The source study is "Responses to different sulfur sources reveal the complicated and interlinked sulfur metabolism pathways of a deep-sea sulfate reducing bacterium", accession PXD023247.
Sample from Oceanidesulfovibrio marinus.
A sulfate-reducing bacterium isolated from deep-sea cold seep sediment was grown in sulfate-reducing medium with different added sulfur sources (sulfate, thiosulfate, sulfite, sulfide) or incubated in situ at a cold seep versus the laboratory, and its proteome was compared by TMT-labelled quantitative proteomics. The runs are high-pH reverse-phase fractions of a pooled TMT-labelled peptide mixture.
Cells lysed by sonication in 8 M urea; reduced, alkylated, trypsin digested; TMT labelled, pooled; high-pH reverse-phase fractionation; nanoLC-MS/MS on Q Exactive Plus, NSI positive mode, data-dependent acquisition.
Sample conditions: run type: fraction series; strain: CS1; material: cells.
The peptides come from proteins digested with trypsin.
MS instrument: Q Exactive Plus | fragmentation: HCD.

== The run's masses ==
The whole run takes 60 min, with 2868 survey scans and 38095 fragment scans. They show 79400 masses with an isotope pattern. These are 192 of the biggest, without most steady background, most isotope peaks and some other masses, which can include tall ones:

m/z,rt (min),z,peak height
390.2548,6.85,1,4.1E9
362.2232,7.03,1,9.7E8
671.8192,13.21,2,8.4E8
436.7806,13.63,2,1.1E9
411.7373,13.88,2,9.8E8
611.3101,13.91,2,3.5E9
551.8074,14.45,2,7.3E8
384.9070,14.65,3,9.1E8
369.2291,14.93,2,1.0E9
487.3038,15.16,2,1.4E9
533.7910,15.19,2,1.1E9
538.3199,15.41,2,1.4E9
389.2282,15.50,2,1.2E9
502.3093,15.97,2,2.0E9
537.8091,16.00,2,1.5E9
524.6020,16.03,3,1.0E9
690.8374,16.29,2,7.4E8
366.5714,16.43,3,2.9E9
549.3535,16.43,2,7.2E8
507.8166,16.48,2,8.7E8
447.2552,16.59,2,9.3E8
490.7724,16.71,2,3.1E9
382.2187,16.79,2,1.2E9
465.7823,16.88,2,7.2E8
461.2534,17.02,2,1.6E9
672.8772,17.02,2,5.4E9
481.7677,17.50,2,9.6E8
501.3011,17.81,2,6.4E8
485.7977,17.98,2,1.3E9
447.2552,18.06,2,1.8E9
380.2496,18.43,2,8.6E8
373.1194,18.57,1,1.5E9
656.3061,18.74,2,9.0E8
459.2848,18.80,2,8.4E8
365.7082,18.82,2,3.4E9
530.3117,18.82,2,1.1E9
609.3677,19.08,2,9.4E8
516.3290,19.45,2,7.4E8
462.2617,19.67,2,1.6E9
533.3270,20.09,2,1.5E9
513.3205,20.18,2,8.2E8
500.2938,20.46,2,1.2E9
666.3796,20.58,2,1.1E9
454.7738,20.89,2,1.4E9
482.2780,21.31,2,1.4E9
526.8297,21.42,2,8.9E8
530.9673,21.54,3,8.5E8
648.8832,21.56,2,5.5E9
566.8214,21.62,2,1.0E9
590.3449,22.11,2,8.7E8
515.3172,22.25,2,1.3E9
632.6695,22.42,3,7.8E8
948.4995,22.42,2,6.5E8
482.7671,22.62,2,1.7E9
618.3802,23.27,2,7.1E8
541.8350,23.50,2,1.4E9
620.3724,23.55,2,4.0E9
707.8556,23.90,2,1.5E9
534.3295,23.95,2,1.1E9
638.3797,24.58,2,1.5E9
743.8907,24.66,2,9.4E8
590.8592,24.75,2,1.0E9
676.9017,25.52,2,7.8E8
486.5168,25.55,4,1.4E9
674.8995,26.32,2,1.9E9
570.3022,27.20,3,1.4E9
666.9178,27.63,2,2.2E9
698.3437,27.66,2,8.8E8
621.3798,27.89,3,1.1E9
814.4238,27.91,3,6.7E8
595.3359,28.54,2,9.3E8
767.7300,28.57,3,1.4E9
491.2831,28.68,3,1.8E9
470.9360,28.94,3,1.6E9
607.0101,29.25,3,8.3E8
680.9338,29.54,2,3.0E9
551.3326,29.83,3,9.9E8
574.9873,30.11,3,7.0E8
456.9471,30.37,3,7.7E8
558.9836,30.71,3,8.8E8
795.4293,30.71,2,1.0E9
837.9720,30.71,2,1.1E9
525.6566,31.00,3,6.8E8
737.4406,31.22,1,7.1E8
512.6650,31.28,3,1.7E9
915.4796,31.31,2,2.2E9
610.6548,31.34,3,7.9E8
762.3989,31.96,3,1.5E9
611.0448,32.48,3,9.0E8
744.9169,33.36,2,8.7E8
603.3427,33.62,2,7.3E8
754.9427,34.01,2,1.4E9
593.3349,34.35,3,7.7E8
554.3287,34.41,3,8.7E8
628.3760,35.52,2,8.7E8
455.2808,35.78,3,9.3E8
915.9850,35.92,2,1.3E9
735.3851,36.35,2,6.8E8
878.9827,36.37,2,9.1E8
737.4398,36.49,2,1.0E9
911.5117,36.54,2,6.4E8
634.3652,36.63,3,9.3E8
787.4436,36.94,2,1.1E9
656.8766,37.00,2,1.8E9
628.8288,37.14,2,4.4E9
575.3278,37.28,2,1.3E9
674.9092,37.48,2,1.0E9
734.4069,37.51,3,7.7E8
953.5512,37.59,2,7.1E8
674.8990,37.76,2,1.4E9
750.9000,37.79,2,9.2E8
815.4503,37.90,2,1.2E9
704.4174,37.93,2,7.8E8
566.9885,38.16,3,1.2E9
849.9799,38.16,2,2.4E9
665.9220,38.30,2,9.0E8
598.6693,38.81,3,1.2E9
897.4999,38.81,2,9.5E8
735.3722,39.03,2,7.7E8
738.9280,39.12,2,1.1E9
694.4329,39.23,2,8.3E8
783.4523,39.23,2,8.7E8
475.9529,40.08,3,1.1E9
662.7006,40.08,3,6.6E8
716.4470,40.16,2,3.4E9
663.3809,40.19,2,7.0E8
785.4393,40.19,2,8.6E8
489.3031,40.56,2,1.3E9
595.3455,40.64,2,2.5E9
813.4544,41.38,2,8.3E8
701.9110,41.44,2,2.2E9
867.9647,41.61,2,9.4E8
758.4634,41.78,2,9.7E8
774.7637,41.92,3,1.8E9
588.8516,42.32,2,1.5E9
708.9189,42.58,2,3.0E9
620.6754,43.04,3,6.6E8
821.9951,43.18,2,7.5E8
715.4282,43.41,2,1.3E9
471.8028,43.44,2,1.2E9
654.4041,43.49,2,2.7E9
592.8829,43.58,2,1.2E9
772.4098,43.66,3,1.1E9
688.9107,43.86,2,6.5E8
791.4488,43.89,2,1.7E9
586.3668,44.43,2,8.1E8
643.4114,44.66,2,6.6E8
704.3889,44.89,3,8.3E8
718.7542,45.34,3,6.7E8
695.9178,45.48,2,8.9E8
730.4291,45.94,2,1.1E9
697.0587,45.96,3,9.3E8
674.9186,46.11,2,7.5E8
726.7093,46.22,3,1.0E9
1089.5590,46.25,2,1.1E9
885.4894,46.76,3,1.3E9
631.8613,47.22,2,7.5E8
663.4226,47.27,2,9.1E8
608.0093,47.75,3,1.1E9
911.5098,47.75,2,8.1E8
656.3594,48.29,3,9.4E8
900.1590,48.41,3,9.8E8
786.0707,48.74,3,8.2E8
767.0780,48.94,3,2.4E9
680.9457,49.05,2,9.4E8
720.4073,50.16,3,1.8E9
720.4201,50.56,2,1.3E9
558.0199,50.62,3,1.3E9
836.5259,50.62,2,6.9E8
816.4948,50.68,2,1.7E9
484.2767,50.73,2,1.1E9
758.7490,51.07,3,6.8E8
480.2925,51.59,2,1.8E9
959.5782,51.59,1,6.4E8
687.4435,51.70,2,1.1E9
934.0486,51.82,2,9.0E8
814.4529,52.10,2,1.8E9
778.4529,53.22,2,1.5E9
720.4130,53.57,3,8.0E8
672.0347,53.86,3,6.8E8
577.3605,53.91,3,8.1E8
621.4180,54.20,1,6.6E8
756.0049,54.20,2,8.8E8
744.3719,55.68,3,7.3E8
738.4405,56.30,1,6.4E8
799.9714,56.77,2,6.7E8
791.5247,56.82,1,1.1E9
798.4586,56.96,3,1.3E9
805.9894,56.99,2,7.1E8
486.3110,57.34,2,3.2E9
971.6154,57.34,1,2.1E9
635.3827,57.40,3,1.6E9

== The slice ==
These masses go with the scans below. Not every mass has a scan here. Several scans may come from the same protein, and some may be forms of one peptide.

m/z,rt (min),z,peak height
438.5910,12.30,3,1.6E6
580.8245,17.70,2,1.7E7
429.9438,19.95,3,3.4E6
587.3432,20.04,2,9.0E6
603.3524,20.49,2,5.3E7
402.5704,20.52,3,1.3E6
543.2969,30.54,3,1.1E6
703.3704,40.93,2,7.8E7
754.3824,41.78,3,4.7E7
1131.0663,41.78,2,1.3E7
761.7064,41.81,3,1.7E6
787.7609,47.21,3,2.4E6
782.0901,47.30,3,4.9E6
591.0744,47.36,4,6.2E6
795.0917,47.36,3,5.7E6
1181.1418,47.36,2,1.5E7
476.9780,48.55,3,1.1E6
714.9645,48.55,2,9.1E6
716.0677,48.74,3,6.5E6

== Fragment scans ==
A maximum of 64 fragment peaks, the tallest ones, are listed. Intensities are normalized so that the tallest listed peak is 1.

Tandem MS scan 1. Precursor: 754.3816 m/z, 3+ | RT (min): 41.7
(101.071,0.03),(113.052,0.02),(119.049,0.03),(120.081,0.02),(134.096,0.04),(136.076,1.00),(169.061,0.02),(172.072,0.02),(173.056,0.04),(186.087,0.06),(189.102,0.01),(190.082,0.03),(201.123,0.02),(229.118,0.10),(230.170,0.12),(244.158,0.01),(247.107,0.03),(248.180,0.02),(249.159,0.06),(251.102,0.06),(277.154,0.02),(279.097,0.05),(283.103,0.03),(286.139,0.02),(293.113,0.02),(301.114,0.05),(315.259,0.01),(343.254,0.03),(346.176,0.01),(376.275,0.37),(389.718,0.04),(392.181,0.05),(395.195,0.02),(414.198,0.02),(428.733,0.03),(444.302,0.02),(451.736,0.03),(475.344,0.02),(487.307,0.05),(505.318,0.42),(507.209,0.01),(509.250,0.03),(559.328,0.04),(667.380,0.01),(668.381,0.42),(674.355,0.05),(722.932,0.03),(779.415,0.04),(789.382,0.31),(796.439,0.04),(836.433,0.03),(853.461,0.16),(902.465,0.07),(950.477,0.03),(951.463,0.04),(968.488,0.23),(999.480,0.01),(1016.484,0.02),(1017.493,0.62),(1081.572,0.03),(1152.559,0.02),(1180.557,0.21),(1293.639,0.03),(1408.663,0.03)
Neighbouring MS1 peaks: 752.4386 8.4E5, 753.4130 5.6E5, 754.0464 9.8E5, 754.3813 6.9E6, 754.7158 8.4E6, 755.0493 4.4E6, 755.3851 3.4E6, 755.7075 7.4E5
Marked peaks: 376.275 y1, 505.318 y2, 668.381 y3, 796.439 y4, 853.461 y5, 968.488 y6, 1081.572 y7, 343.254 b1, 444.302 b2, 559.328 b3, 674.355 b4, 789.382 b5, 902.465 b6, 1017.493 b7, 1180.557 b8, 1293.639 b9, 1408.663 b10, 487.307 y2-H2O, 244.158 y2-H2O²⁺, 779.415 y4-NH3, 389.718 y4-H2O²⁺, 836.433 y5-NH3, 950.477 y6-H2O, 951.463 y6-NH3, 999.480 b7-H2O, 315.259 a1, 1152.559 a8, 173.056 int. DG, 186.087 int. GQ, 201.123 int. DI-CO, 229.118 int. DI, 249.159 int. YI-CO, 251.102 int. DY-CO, 277.154 int. YI, 279.097 int. DY, 286.139 int. IDG, 293.113 int. YE, 301.114 int. DGQ, 392.181 int. IDY, 414.198 int. IDGQ, 507.209 int. DIDY, 101.071 immonium Q, 136.076 immonium Y, 230.170 cleaved tag
Peptide call: [TMT6plex]-LTDDDIDYIDGQYEK[TMT6plex]
How sure: confident, 99%

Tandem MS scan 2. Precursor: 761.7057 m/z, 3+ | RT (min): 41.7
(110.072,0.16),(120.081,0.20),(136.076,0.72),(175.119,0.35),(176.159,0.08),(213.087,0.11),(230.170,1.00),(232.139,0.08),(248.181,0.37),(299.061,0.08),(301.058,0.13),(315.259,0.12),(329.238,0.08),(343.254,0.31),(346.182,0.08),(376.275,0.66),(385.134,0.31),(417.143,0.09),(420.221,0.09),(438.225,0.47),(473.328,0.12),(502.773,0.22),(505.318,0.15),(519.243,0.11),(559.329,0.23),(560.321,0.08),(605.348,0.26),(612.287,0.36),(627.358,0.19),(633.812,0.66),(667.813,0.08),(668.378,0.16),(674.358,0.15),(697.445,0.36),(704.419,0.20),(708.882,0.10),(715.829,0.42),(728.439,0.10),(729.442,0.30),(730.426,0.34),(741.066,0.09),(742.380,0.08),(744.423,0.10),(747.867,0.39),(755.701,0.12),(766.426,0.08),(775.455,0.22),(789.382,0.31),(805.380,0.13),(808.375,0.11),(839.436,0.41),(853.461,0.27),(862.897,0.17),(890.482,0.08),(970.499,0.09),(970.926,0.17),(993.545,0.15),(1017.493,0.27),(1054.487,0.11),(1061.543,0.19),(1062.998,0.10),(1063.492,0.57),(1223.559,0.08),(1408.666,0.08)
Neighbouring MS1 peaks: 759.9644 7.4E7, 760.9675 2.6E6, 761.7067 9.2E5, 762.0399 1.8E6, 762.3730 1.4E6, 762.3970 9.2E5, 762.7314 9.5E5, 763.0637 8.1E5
Against scan 1, this peptide measures about 21.97 Da heavier. Shared peaks include scan 1's b3, b4, b5, b7, y1, y2, y3 and y5.
Marked peaks: 376.275 y1, 505.318 y2, 668.378 y3, 853.461 y5, 633.812 y8²⁺, 747.867 y10²⁺, 805.380 y11²⁺, 862.897 y12²⁺, 970.926 y14²⁺, 343.254 b1, 559.329 b3, 674.358 b4, 789.382 b5, 1017.493 b7, 315.259 a1, 755.701 p-H2O³⁺, 136.076 immonium Y, 230.170 cleaved tag
Peptide call: [TMT6plex]-LTDDDIDYIDGQYEK[TMT6plex] plus a sodium ion in place of a proton (+21.982 Da), site not determined
How sure: probable, 90%

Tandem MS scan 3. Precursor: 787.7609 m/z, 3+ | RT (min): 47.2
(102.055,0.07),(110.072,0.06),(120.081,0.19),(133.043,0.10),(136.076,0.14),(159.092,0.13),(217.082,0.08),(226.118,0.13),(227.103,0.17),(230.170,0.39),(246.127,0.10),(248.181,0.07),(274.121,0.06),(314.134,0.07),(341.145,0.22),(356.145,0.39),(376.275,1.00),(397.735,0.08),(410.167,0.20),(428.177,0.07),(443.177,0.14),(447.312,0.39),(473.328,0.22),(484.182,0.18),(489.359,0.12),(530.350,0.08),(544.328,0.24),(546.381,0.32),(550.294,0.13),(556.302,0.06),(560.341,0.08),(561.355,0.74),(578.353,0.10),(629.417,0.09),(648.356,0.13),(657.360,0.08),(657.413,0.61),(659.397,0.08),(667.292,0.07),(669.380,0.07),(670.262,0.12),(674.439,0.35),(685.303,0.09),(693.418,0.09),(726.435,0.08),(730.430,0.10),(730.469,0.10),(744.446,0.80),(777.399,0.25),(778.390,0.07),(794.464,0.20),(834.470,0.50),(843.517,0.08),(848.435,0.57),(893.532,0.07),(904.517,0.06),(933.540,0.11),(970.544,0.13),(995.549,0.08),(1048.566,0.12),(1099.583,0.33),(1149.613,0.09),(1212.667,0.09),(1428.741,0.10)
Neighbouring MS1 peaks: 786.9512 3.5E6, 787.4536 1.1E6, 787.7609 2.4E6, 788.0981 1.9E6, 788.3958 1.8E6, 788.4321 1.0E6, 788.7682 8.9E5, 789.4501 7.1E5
Marked peaks: 376.275 y1, 447.312 y2, 561.355 y3, 674.439 y4, 834.470 y5, 933.540 y6, 1048.566 y7, 1149.613 y8, 544.328 b3, 657.413 b4, 744.446 b5, 970.544 b7, 1099.583 b8, 1212.667 b9, 1428.741 b11, 726.435 b5-H2O, 629.417 a4, 217.082 int. TD, 227.103 int. PE, 246.127 int. C[Carbamidomethyl]L-CO, 274.121 int. C[Carbamidomethyl]L, 314.134 int. SPE, 356.145 int. PEE, 443.177 int. SPEE, 685.303 int. PEELTD, 102.055 immonium E, 133.043 immonium C(cam), 230.170 cleaved tag
Peptide call: [TMT6plex]-TNVISPEELTDVC[Carbamidomethyl]LNAK[TMT6plex]
How sure: confident, 99%

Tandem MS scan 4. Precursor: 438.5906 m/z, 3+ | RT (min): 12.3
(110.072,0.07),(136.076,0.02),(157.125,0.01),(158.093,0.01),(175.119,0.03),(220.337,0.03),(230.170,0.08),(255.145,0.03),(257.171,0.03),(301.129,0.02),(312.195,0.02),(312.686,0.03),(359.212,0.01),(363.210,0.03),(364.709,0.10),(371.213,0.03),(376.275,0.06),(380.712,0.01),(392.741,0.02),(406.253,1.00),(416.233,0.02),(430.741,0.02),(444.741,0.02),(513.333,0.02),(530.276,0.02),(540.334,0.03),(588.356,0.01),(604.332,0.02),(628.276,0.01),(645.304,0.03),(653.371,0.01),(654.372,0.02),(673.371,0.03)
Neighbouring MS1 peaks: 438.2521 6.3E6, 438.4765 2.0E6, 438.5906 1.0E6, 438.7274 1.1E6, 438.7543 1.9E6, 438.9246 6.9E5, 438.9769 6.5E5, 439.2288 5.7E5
Marked peaks: 376.275 y1, 513.333 y2, 257.171 y2²⁺, 673.371 b4, 312.686 y3-NH3²⁺, 540.334 b3-H2O, 110.072 immonium H, 230.170 cleaved tag
Peptide call: [TMT6plex]-LTNDQHK[TMT6plex]
How sure: probable, 90%

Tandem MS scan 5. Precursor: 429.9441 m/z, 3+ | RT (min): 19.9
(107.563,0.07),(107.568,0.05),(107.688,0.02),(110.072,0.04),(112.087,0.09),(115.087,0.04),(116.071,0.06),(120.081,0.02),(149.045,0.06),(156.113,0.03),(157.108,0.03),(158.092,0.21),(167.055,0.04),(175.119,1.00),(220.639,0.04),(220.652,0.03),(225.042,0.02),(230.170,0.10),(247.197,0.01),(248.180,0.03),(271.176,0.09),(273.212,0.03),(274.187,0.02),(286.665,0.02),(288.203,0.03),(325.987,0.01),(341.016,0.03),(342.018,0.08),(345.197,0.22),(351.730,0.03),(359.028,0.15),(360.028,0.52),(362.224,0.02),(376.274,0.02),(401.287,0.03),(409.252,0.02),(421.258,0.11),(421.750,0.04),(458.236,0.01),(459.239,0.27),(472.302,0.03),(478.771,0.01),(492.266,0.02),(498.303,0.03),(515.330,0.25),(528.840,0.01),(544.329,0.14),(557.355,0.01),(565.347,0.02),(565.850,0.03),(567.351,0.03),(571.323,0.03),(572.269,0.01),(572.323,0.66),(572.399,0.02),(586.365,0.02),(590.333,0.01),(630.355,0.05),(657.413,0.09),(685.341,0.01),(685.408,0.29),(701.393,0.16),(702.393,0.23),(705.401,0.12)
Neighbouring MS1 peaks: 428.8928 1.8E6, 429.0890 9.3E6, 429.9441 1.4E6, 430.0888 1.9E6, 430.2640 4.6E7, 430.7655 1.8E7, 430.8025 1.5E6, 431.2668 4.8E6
Marked peaks: 175.119 y1, 586.365 y6, 701.393 y7, 351.730 b2²⁺, 472.302 b5²⁺, 528.840 b6²⁺, 557.355 b7²⁺, 157.108 y1-H2O, 158.092 y1-NH3, 112.087 immonium R-NH3, 230.170 cleaved tag
Peptide call: [TMT6plex]-K[TMT6plex]DVAALGR
How sure: likely, 70%
Not ruled out: [TMT6plex]-AK[TMT6plex]NDLIR [unlikely, 10%]
More than one sequence is compatible with the scan.

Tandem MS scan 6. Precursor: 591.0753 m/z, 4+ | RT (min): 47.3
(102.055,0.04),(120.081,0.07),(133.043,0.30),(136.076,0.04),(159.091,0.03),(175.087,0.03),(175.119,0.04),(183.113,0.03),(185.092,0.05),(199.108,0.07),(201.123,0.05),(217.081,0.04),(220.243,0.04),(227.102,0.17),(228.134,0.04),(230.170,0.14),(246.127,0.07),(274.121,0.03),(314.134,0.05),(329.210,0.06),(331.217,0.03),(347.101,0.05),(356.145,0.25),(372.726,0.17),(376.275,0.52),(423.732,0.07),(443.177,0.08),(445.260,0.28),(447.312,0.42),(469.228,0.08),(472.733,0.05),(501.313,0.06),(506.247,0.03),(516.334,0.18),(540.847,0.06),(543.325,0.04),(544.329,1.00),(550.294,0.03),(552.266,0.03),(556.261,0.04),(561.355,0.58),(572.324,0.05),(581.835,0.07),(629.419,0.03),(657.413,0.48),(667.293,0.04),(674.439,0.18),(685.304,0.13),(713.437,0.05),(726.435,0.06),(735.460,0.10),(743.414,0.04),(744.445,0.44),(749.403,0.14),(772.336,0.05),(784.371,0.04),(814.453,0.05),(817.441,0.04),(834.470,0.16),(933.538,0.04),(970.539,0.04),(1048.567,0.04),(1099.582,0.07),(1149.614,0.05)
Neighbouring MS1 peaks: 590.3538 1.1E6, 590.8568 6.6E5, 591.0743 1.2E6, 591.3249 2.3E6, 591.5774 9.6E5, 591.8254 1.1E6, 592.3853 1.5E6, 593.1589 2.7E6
Same neutral mass as scan 3, in a different charge state and at about the same time. Recurring here: that scan's y1, y2, y3, y4, y5, y6, y7 and y8.
Marked peaks: 376.275 y1, 447.312 y2, 561.355 y3, 674.439 y4, 834.470 y5, 933.538 y6, 1048.567 y7, 1149.614 y8, 331.217 b1, 445.260 b2, 544.329 b3, 657.413 b4, 744.445 b5, 970.539 b7, 1099.582 b8, 329.210 y4-NH3²⁺, 817.441 y5-NH3, 726.435 b5-H2O, 516.334 a3, 629.419 a4, 183.113 int. IS-H2O, 185.092 int. SP, 199.108 int. PE-CO, 201.123 int. IS, 217.081 int. TD, 227.102 int. PE, 228.134 int. LN, 246.127 int. C[Carbamidomethyl]L-CO, 274.121 int. C[Carbamidomethyl]L, 314.134 int. SPE, 356.145 int. PEE, 443.177 int. SPEE, 469.228 int. PEEL, 685.304 int. PEELTD, 102.055 immonium E, 133.043 immonium C(cam), 230.170 cleaved tag
Peptide call: [TMT6plex]-TNVISPEELTDVC[Carbamidomethyl]LNAK[TMT6plex]
How sure: confident, 99%
Probably co-isolated: [TMT6plex]-IFGSDPLANQGVLGR/3 at m/z 591.67, with 175.119 y1, 501.313 y5, 743.414 y7, 749.403 b5, 814.453 y8

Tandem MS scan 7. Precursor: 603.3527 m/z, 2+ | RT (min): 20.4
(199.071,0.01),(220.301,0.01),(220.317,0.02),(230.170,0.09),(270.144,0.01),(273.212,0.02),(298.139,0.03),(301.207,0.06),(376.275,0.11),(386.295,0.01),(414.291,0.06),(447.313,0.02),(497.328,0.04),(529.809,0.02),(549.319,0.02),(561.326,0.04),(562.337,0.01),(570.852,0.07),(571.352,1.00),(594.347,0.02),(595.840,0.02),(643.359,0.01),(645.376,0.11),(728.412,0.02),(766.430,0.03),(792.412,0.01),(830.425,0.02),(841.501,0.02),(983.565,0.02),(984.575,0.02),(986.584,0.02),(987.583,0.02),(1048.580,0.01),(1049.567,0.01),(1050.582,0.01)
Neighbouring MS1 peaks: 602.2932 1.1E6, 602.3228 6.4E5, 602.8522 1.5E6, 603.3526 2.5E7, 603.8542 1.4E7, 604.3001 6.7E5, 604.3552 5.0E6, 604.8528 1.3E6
Marked peaks: 376.275 y1, 645.376 y4, 792.412 y5, 301.207 b1, 414.291 b2, 561.326 b3, 830.425 b6, 728.412 y5-CH4SO, 841.501 y6-CH4SO, 497.328 b3-CH4SO, 766.430 b6-CH4SO, 273.212 a1, 386.295 a2, 571.352 p-CH4SO²⁺, 594.347 p-H2O²⁺, 230.170 cleaved tag
Peptide call: [TMT6plex]-ALM[Oxidation]PGDK[TMT6plex]
How sure: probable, 95%

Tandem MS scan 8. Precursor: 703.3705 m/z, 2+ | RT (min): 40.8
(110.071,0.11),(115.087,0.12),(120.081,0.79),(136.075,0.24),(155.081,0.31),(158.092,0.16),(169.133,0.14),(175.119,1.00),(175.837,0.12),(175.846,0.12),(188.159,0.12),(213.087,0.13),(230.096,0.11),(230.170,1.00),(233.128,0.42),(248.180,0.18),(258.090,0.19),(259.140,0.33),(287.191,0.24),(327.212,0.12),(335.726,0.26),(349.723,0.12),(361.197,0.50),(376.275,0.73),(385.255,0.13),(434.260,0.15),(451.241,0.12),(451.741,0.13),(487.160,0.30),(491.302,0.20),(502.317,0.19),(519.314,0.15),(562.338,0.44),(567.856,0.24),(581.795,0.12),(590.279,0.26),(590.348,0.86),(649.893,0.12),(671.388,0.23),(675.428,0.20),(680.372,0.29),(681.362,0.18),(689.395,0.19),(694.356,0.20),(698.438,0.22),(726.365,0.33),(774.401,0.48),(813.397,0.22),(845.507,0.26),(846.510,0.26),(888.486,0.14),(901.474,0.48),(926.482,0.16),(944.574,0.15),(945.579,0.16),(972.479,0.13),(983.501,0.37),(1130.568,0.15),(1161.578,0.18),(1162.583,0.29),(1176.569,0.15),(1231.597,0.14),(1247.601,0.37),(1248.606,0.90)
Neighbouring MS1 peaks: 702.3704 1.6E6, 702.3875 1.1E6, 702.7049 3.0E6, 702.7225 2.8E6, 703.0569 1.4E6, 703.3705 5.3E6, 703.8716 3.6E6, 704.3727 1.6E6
Marked peaks: 175.119 y1, 680.372 y6, 972.479 y8, 287.191 b1, 434.260 b2, 726.365 b4, 813.397 b5, 926.482 b6, 983.501 b7, 1130.568 b8, 158.092 y1-NH3, 259.140 y2-NH3, 120.081 immonium F, 136.075 immonium Y, 230.170 cleaved tag
Peptide call: [TMT6plex]-GFYESLGFTR
How sure: confident, 99%
Probably co-isolated: [TMT6plex]-EAC[Carbamidomethyl]LALGPYPDVQTVSR/3 at m/z 702.37, with 590.279 b3, 689.395 y6, 774.401 b5, 901.474 y8

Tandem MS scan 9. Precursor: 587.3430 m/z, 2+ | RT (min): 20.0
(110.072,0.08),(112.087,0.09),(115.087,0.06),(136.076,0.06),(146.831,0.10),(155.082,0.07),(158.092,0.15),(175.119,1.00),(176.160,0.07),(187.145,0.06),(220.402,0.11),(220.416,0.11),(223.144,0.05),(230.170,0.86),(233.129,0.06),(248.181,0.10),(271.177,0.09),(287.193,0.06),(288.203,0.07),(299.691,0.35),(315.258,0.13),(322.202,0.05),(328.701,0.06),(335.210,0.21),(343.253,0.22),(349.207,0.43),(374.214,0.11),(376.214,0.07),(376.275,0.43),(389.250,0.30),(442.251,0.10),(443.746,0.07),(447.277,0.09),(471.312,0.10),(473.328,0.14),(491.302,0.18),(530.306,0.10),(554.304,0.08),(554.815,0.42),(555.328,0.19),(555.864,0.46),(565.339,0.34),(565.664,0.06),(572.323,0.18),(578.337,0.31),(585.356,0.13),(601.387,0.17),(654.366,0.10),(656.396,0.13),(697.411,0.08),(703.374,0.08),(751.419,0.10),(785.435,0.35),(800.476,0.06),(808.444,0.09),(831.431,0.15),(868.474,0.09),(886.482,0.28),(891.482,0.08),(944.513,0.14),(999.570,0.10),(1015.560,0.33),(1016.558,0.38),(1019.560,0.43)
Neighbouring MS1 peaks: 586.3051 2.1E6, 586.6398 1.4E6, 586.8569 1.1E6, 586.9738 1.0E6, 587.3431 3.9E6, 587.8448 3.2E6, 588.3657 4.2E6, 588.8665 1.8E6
Marked peaks: 175.119 y1, 288.203 y2, 389.250 y3, 703.374 y6, 831.431 y7, 343.253 b1, 471.312 b2, 585.356 b3, 656.396 b4, 785.435 b5, 886.482 b6, 999.570 b7, 158.092 y1-NH3, 271.177 y2-NH3, 868.474 b6-H2O, 315.258 a1, 578.337 p-H2O²⁺, 112.087 immonium R-NH3, 230.170 cleaved tag
Peptide call: [TMT6plex]-LQNAETIR
How sure: confident, 99%

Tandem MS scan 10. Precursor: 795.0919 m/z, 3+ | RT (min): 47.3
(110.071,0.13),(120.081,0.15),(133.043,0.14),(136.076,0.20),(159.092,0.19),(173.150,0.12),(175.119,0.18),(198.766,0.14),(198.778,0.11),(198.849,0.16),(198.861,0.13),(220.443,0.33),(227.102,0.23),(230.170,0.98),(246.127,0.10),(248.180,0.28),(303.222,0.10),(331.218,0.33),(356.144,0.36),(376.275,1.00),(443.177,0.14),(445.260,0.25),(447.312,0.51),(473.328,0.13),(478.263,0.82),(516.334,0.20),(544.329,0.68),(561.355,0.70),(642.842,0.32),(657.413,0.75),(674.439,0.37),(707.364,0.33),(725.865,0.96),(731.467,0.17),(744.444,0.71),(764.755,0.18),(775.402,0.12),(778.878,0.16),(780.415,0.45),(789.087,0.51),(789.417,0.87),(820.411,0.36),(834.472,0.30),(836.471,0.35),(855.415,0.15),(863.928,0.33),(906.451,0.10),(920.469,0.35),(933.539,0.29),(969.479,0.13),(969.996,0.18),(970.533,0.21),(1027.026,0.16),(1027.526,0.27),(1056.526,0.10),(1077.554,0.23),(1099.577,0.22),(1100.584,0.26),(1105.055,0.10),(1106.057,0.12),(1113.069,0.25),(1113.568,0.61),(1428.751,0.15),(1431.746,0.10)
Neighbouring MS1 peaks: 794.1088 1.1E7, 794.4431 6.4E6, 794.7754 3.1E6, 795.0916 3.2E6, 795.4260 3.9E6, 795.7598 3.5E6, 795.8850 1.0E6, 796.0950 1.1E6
Relative to scan 6, the neutral mass is about 21.98 Da heavier. Recurring here: scan 6's b7, b8, y1, y2, y3, y4, y5 and y6.
Marked peaks: 376.275 y1, 447.312 y2, 561.355 y3, 674.439 y4, 834.472 y5, 933.539 y6, 642.842 y9²⁺, 707.364 y10²⁺, 820.411 y12²⁺, 863.928 y13²⁺, 920.469 y14²⁺, 969.996 y15²⁺, 1027.026 y16²⁺, 331.218 b1, 445.260 b2, 544.329 b3, 657.413 b4, 744.444 b5, 970.533 b7, 1099.577 b8, 855.415 y13-NH3²⁺, 303.222 a1, 516.334 a3, 789.087 p-H2O³⁺, 789.417 p-NH3³⁺, 227.102 int. PE, 356.144 int. PEE, 443.177 int. SPEE, 133.043 immonium C(cam), 230.170 cleaved tag, 1027.526 y16²⁺ 13C, 1100.584 b8 13C
Peptide call: [TMT6plex]-TNVISPEELTDVC[Carbamidomethyl]LNAK[TMT6plex] with a sodium ion in place of a proton (+21.982 Da) (unlocalised)
How sure: probable, 90%

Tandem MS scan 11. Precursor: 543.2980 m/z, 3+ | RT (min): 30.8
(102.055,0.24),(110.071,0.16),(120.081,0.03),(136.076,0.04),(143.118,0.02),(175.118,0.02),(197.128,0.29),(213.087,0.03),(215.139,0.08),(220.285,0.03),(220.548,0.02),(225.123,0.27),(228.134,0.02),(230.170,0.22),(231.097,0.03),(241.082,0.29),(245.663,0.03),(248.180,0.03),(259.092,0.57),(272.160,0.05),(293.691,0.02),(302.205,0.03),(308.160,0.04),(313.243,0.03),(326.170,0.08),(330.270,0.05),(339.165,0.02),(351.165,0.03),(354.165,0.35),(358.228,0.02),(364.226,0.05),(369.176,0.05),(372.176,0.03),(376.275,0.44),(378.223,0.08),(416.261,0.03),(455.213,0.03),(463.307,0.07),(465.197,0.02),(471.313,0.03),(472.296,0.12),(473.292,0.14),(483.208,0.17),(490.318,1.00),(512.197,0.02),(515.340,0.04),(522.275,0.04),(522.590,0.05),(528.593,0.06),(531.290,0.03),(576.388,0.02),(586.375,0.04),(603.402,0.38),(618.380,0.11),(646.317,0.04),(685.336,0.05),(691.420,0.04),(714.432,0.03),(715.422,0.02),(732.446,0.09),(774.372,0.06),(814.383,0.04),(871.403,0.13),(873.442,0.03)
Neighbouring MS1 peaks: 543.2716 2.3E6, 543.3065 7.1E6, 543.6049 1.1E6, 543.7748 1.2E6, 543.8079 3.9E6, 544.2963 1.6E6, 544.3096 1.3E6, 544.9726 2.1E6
Marked peaks: 175.118 y1, 416.261 y4, 531.290 y5, 646.317 y6, 774.372 y7, 873.442 y8, 358.228 b1, 471.313 b2, 618.380 b3, 378.223 b4²⁺, 110.071 immonium H, 120.081 immonium F, 230.170 cleaved tag
Peptide call: [TMT6plex]-QLFHVQDDAIGR
How sure: probable, 90%

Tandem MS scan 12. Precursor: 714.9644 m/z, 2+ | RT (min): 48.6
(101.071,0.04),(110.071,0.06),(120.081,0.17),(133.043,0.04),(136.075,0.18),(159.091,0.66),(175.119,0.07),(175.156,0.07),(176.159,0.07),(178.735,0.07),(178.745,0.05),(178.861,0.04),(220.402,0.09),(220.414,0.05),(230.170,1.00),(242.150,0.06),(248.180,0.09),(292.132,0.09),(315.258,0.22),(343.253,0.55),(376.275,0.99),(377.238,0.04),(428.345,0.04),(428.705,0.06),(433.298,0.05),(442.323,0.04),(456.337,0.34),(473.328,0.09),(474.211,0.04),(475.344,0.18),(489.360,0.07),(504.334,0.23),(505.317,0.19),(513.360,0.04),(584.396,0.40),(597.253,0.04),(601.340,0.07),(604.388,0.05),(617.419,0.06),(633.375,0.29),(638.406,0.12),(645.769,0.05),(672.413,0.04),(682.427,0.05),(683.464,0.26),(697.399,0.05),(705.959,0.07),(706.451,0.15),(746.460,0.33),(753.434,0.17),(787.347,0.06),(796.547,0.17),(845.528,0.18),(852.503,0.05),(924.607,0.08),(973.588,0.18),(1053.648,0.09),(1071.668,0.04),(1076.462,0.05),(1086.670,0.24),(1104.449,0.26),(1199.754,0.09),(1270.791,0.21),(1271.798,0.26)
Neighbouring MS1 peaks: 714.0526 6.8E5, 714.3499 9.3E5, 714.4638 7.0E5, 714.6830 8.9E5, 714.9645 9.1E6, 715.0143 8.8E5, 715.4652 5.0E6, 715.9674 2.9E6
Marked peaks: 376.275 y1, 505.317 y2, 633.375 y3, 746.460 y4, 845.528 y5, 973.588 y6, 1086.670 y7, 343.253 b1, 456.337 b2, 584.396 b3, 683.464 b4, 796.547 b5, 924.607 b6, 1053.648 b7, 315.258 a1, 428.345 a2, 705.959 p-H2O²⁺, 706.451 p-NH3²⁺, 242.150 int. LQ, 101.071 immonium Q, 230.170 cleaved tag
Peptide call: [TMT6plex]-LLQVLQEK[TMT6plex]
How sure: confident, 99%

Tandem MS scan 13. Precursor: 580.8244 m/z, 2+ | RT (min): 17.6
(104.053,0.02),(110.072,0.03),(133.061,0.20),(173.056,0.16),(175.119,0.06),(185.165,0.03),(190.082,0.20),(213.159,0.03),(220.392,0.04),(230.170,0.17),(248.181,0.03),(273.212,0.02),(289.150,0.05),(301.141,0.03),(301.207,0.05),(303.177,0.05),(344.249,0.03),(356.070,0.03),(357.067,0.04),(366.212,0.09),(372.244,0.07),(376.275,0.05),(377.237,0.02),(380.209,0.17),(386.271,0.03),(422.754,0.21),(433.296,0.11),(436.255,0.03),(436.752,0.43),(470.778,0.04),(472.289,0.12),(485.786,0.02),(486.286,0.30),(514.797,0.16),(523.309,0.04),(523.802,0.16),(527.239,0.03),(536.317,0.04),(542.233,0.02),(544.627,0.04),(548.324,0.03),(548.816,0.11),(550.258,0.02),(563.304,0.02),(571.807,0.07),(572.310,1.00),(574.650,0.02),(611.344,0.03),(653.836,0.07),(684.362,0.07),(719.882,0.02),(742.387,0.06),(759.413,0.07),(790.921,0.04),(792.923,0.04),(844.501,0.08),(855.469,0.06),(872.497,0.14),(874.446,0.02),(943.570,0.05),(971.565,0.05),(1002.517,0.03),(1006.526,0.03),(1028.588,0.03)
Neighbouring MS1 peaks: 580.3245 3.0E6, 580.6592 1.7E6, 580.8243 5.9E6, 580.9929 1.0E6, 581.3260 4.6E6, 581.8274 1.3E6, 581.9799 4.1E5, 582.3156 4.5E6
Marked peaks: 133.061 y1, 190.082 y2, 289.150 y3, 386.271 b1, 759.413 b5, 380.209 b5²⁺, 872.497 b6, 436.752 b6²⁺, 971.565 b7, 486.286 b7²⁺, 1028.588 b8, 514.797 b8²⁺, 173.056 y2-NH3, 611.344 b4-NH3, 742.387 b5-NH3, 855.469 b6-NH3, 844.501 a6, 943.570 a7, 572.310 p-NH3²⁺, 185.165 int. LV-CO, 213.159 int. LV, 104.053 immonium M, 230.170 cleaved tag
Peptide call: [TMT6plex]-RGQGMLVGN
How sure: probable, 95%

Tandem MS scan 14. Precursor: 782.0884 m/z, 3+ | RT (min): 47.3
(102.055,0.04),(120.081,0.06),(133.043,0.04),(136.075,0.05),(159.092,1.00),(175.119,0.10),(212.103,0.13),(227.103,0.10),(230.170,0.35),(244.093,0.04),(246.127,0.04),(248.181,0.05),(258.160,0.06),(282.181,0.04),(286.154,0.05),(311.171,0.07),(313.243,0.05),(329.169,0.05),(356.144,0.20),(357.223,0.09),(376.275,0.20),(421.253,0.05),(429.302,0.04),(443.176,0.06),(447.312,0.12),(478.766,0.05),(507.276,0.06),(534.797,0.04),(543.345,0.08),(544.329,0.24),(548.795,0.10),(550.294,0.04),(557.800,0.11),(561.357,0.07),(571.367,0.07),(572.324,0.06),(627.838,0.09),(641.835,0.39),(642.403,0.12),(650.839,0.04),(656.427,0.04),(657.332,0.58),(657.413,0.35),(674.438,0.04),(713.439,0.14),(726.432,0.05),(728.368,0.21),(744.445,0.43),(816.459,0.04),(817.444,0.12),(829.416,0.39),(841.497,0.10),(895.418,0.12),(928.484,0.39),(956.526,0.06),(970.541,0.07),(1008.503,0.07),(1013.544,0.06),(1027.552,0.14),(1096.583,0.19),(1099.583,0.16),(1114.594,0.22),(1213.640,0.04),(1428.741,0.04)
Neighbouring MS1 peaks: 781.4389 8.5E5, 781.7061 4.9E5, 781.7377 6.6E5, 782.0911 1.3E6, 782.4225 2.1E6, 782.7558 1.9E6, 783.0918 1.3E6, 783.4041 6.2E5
Marked peaks: -
Peptide call: no peptide assigned

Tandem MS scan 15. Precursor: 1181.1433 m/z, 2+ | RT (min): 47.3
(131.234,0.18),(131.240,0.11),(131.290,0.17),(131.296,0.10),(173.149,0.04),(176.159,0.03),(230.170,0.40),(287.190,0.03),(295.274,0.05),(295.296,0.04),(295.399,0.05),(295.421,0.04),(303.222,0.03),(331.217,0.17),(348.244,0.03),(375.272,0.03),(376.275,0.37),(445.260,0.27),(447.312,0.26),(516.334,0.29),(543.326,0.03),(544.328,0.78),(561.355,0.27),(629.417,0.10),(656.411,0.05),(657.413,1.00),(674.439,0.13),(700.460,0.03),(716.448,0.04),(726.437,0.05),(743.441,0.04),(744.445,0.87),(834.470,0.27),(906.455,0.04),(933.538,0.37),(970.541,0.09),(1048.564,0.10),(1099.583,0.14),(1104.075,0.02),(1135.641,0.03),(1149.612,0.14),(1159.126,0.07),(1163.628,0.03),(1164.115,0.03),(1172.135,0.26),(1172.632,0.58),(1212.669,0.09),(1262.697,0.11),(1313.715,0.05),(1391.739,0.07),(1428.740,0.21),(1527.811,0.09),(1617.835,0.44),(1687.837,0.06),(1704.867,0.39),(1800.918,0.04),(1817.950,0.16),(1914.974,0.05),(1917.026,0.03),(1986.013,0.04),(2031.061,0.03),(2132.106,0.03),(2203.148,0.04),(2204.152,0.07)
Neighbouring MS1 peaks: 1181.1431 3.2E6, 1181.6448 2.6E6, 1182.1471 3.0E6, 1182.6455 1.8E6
Same neutral mass as scan 6, at another charge and at about the same time. The peaks in common include scan 6's y1, y2, y3, y4, y5, y6, y7 and y8.
Marked peaks: 376.275 y1, 447.312 y2, 561.355 y3, 674.439 y4, 834.470 y5, 933.538 y6, 1048.564 y7, 1149.612 y8, 1262.697 y9, 1391.739 y10, 1617.835 y12, 1704.867 y13, 1817.950 y14, 1917.026 y15, 2031.061 y16, 331.217 b1, 445.260 b2, 544.328 b3, 657.413 b4, 744.445 b5, 970.541 b7, 1099.583 b8, 1212.669 b9, 1313.715 b10, 1428.740 b11, 1527.811 b12, 1687.837 b13, 1800.918 b14, 1914.974 b15, 1986.013 b16, 726.437 b5-H2O, 303.222 a1, 516.334 a3, 629.417 a4, 716.448 a5, 1172.135 p-H2O²⁺, 1172.632 p-NH3²⁺, 230.170 cleaved tag
Peptide call: [TMT6plex]-TNVISPEELTDVC[Carbamidomethyl]LNAK[TMT6plex]
How sure: confident, 99%

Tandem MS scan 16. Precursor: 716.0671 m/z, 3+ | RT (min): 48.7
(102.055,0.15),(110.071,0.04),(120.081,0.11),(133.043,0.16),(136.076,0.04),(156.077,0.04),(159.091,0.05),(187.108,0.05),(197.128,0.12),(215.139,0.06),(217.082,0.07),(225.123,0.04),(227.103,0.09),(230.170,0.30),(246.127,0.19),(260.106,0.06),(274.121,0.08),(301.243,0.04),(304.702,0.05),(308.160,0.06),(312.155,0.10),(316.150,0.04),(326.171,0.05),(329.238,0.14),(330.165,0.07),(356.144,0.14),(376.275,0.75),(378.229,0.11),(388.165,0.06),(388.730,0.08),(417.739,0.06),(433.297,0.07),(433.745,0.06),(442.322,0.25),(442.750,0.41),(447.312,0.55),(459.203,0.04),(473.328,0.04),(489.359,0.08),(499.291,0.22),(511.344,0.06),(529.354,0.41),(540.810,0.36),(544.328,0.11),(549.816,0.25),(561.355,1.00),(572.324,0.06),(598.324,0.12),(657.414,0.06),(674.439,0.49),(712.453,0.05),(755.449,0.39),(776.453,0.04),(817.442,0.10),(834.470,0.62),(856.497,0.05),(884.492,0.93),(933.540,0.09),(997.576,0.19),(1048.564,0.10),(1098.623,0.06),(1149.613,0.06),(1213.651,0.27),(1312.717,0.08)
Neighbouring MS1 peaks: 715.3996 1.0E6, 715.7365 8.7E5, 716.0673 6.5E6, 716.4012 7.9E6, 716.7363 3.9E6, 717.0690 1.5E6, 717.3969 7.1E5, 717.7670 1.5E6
Relative to scan 3, this peptide measures about 215.08 Da lighter. The peaks in common include that scan's y1, y2, y3, y4, y5, y6, y7 and y8. Moved by the same mass: scan 3's b3 to 329.238 (b1 here), b4 to 442.322 (b2 here), b5 to 529.354 (b3 here), b7 to 755.449 (b5 here), b8 to 884.492 (b6 here).
Marked peaks: 376.275 y1, 447.312 y2, 561.355 y3, 674.439 y4, 834.470 y5, 417.739 y5²⁺, 933.540 y6, 1048.564 y7, 1149.613 y8, 329.238 b1, 442.322 b2, 529.354 b3, 755.449 b5, 884.492 b6, 997.576 b7, 1098.623 b8, 1213.651 b9, 1312.717 b10, 544.328 y3-NH3, 657.414 y4-NH3, 817.442 y5-NH3, 511.344 b3-H2O, 301.243 a1, 856.497 a6, 197.128 int. LT-H2O, 215.139 int. LT, 217.082 int. TD, 227.103 int. PE, 246.127 int. C[Carbamidomethyl]L-CO, 260.106 int. VC[Carbamidomethyl], 274.121 int. C[Carbamidomethyl]L, 312.155 int. LTD-H2O, 316.150 int. TDV, 330.165 int. LTD, 356.144 int. PEE, 388.165 int. C[Carbamidomethyl]LN, 459.203 int. C[Carbamidomethyl]LNA, 102.055 immonium E, 133.043 immonium C(cam), 230.170 cleaved tag
Peptide call: [TMT6plex]-VISPEELTDVC[Carbamidomethyl]LNAK[TMT6plex]
How sure: confident, 99%

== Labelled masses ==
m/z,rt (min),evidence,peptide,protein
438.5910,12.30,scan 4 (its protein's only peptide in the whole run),[TMT6plex]-LTNDQHK[TMT6plex],ABC transporter substrate-binding protein (A0ABX6NNF5) (rests on one peptide)
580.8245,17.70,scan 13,[TMT6plex]-RGQGMLVGN,3-dehydroquinate synthase II family protein (A0ABX6NH31)
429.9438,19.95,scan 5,[TMT6plex]-K[TMT6plex]DVAALGR (uncertain),"3-dehydroquinate synthase II family protein (A0ABX6NH31), if the peptide is right"
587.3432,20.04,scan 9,[TMT6plex]-LQNAETIR,3-dehydroquinate synthase II family protein (A0ABX6NH31)
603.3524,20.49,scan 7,[TMT6plex]-ALM[Oxidation]PGDK[TMT6plex],3-dehydroquinate synthase II family protein (A0ABX6NH31)
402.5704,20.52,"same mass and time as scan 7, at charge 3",[TMT6plex]-ALM[Oxidation]PGDK[TMT6plex],3-dehydroquinate synthase II family protein (A0ABX6NH31)
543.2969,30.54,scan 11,[TMT6plex]-QLFHVQDDAIGR,Transcriptional regulator (A0A6P1ZJH2)
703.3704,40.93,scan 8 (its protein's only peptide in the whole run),[TMT6plex]-GFYESLGFTR,GNAT family acetyltransferase (A0A6M4X4V8) (rests on one peptide)
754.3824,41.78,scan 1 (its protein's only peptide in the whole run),[TMT6plex]-LTDDDIDYIDGQYEK[TMT6plex],CsbD family protein (A0A6P1ZHT1) (rests on one peptide)
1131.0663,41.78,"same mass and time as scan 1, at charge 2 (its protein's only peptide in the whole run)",[TMT6plex]-LTDDDIDYIDGQYEK[TMT6plex],CsbD family protein (A0A6P1ZHT1) (rests on one peptide)
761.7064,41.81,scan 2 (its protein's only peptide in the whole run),[TMT6plex]-LTDDDIDYIDGQYEK[TMT6plex] + a sodium ion in place of a proton (+21.982 Da) (site open),CsbD family protein (A0A6P1ZHT1) (rests on one peptide)
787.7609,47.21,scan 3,[TMT6plex]-TNVISPEELTDVC[Carbamidomethyl]LNAK[TMT6plex],3-dehydroquinate synthase II family protein (A0ABX6NH31)
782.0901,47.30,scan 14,unlabelled,-
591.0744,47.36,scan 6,[TMT6plex]-TNVISPEELTDVC[Carbamidomethyl]LNAK[TMT6plex],3-dehydroquinate synthase II family protein (A0ABX6NH31)
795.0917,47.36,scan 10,[TMT6plex]-TNVISPEELTDVC[Carbamidomethyl]LNAK[TMT6plex] + a sodium ion in place of a proton (+21.982 Da) (site open),3-dehydroquinate synthase II family protein (A0ABX6NH31)
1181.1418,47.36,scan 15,[TMT6plex]-TNVISPEELTDVC[Carbamidomethyl]LNAK[TMT6plex],3-dehydroquinate synthase II family protein (A0ABX6NH31)
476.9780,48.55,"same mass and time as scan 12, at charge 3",[TMT6plex]-LLQVLQEK[TMT6plex],a variant or close relative of Transcriptional regulator (A0A6P1ZJH2)
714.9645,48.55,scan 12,[TMT6plex]-LLQVLQEK[TMT6plex],a variant or close relative of Transcriptional regulator (A0A6P1ZJH2)
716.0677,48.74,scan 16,[TMT6plex]-VISPEELTDVC[Carbamidomethyl]LNAK[TMT6plex],3-dehydroquinate synthase II family protein (A0ABX6NH31)

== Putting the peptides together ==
- Scans 3, 6, 7, 9, 10, 13, 15 and 16: 5 peptides of 3-dehydroquinate synthase II family protein (E8L03_13390, A0ABX6NH31). These scans cover residues 43-59, 173-181, 215-221 and 275-282 of its 324 residues. Scan 5 may belong here too.
- Scans 11 and 12: 2 peptides of Transcriptional regulator (DQK91_05655, A0A6P1ZJH2) or of its close relatives.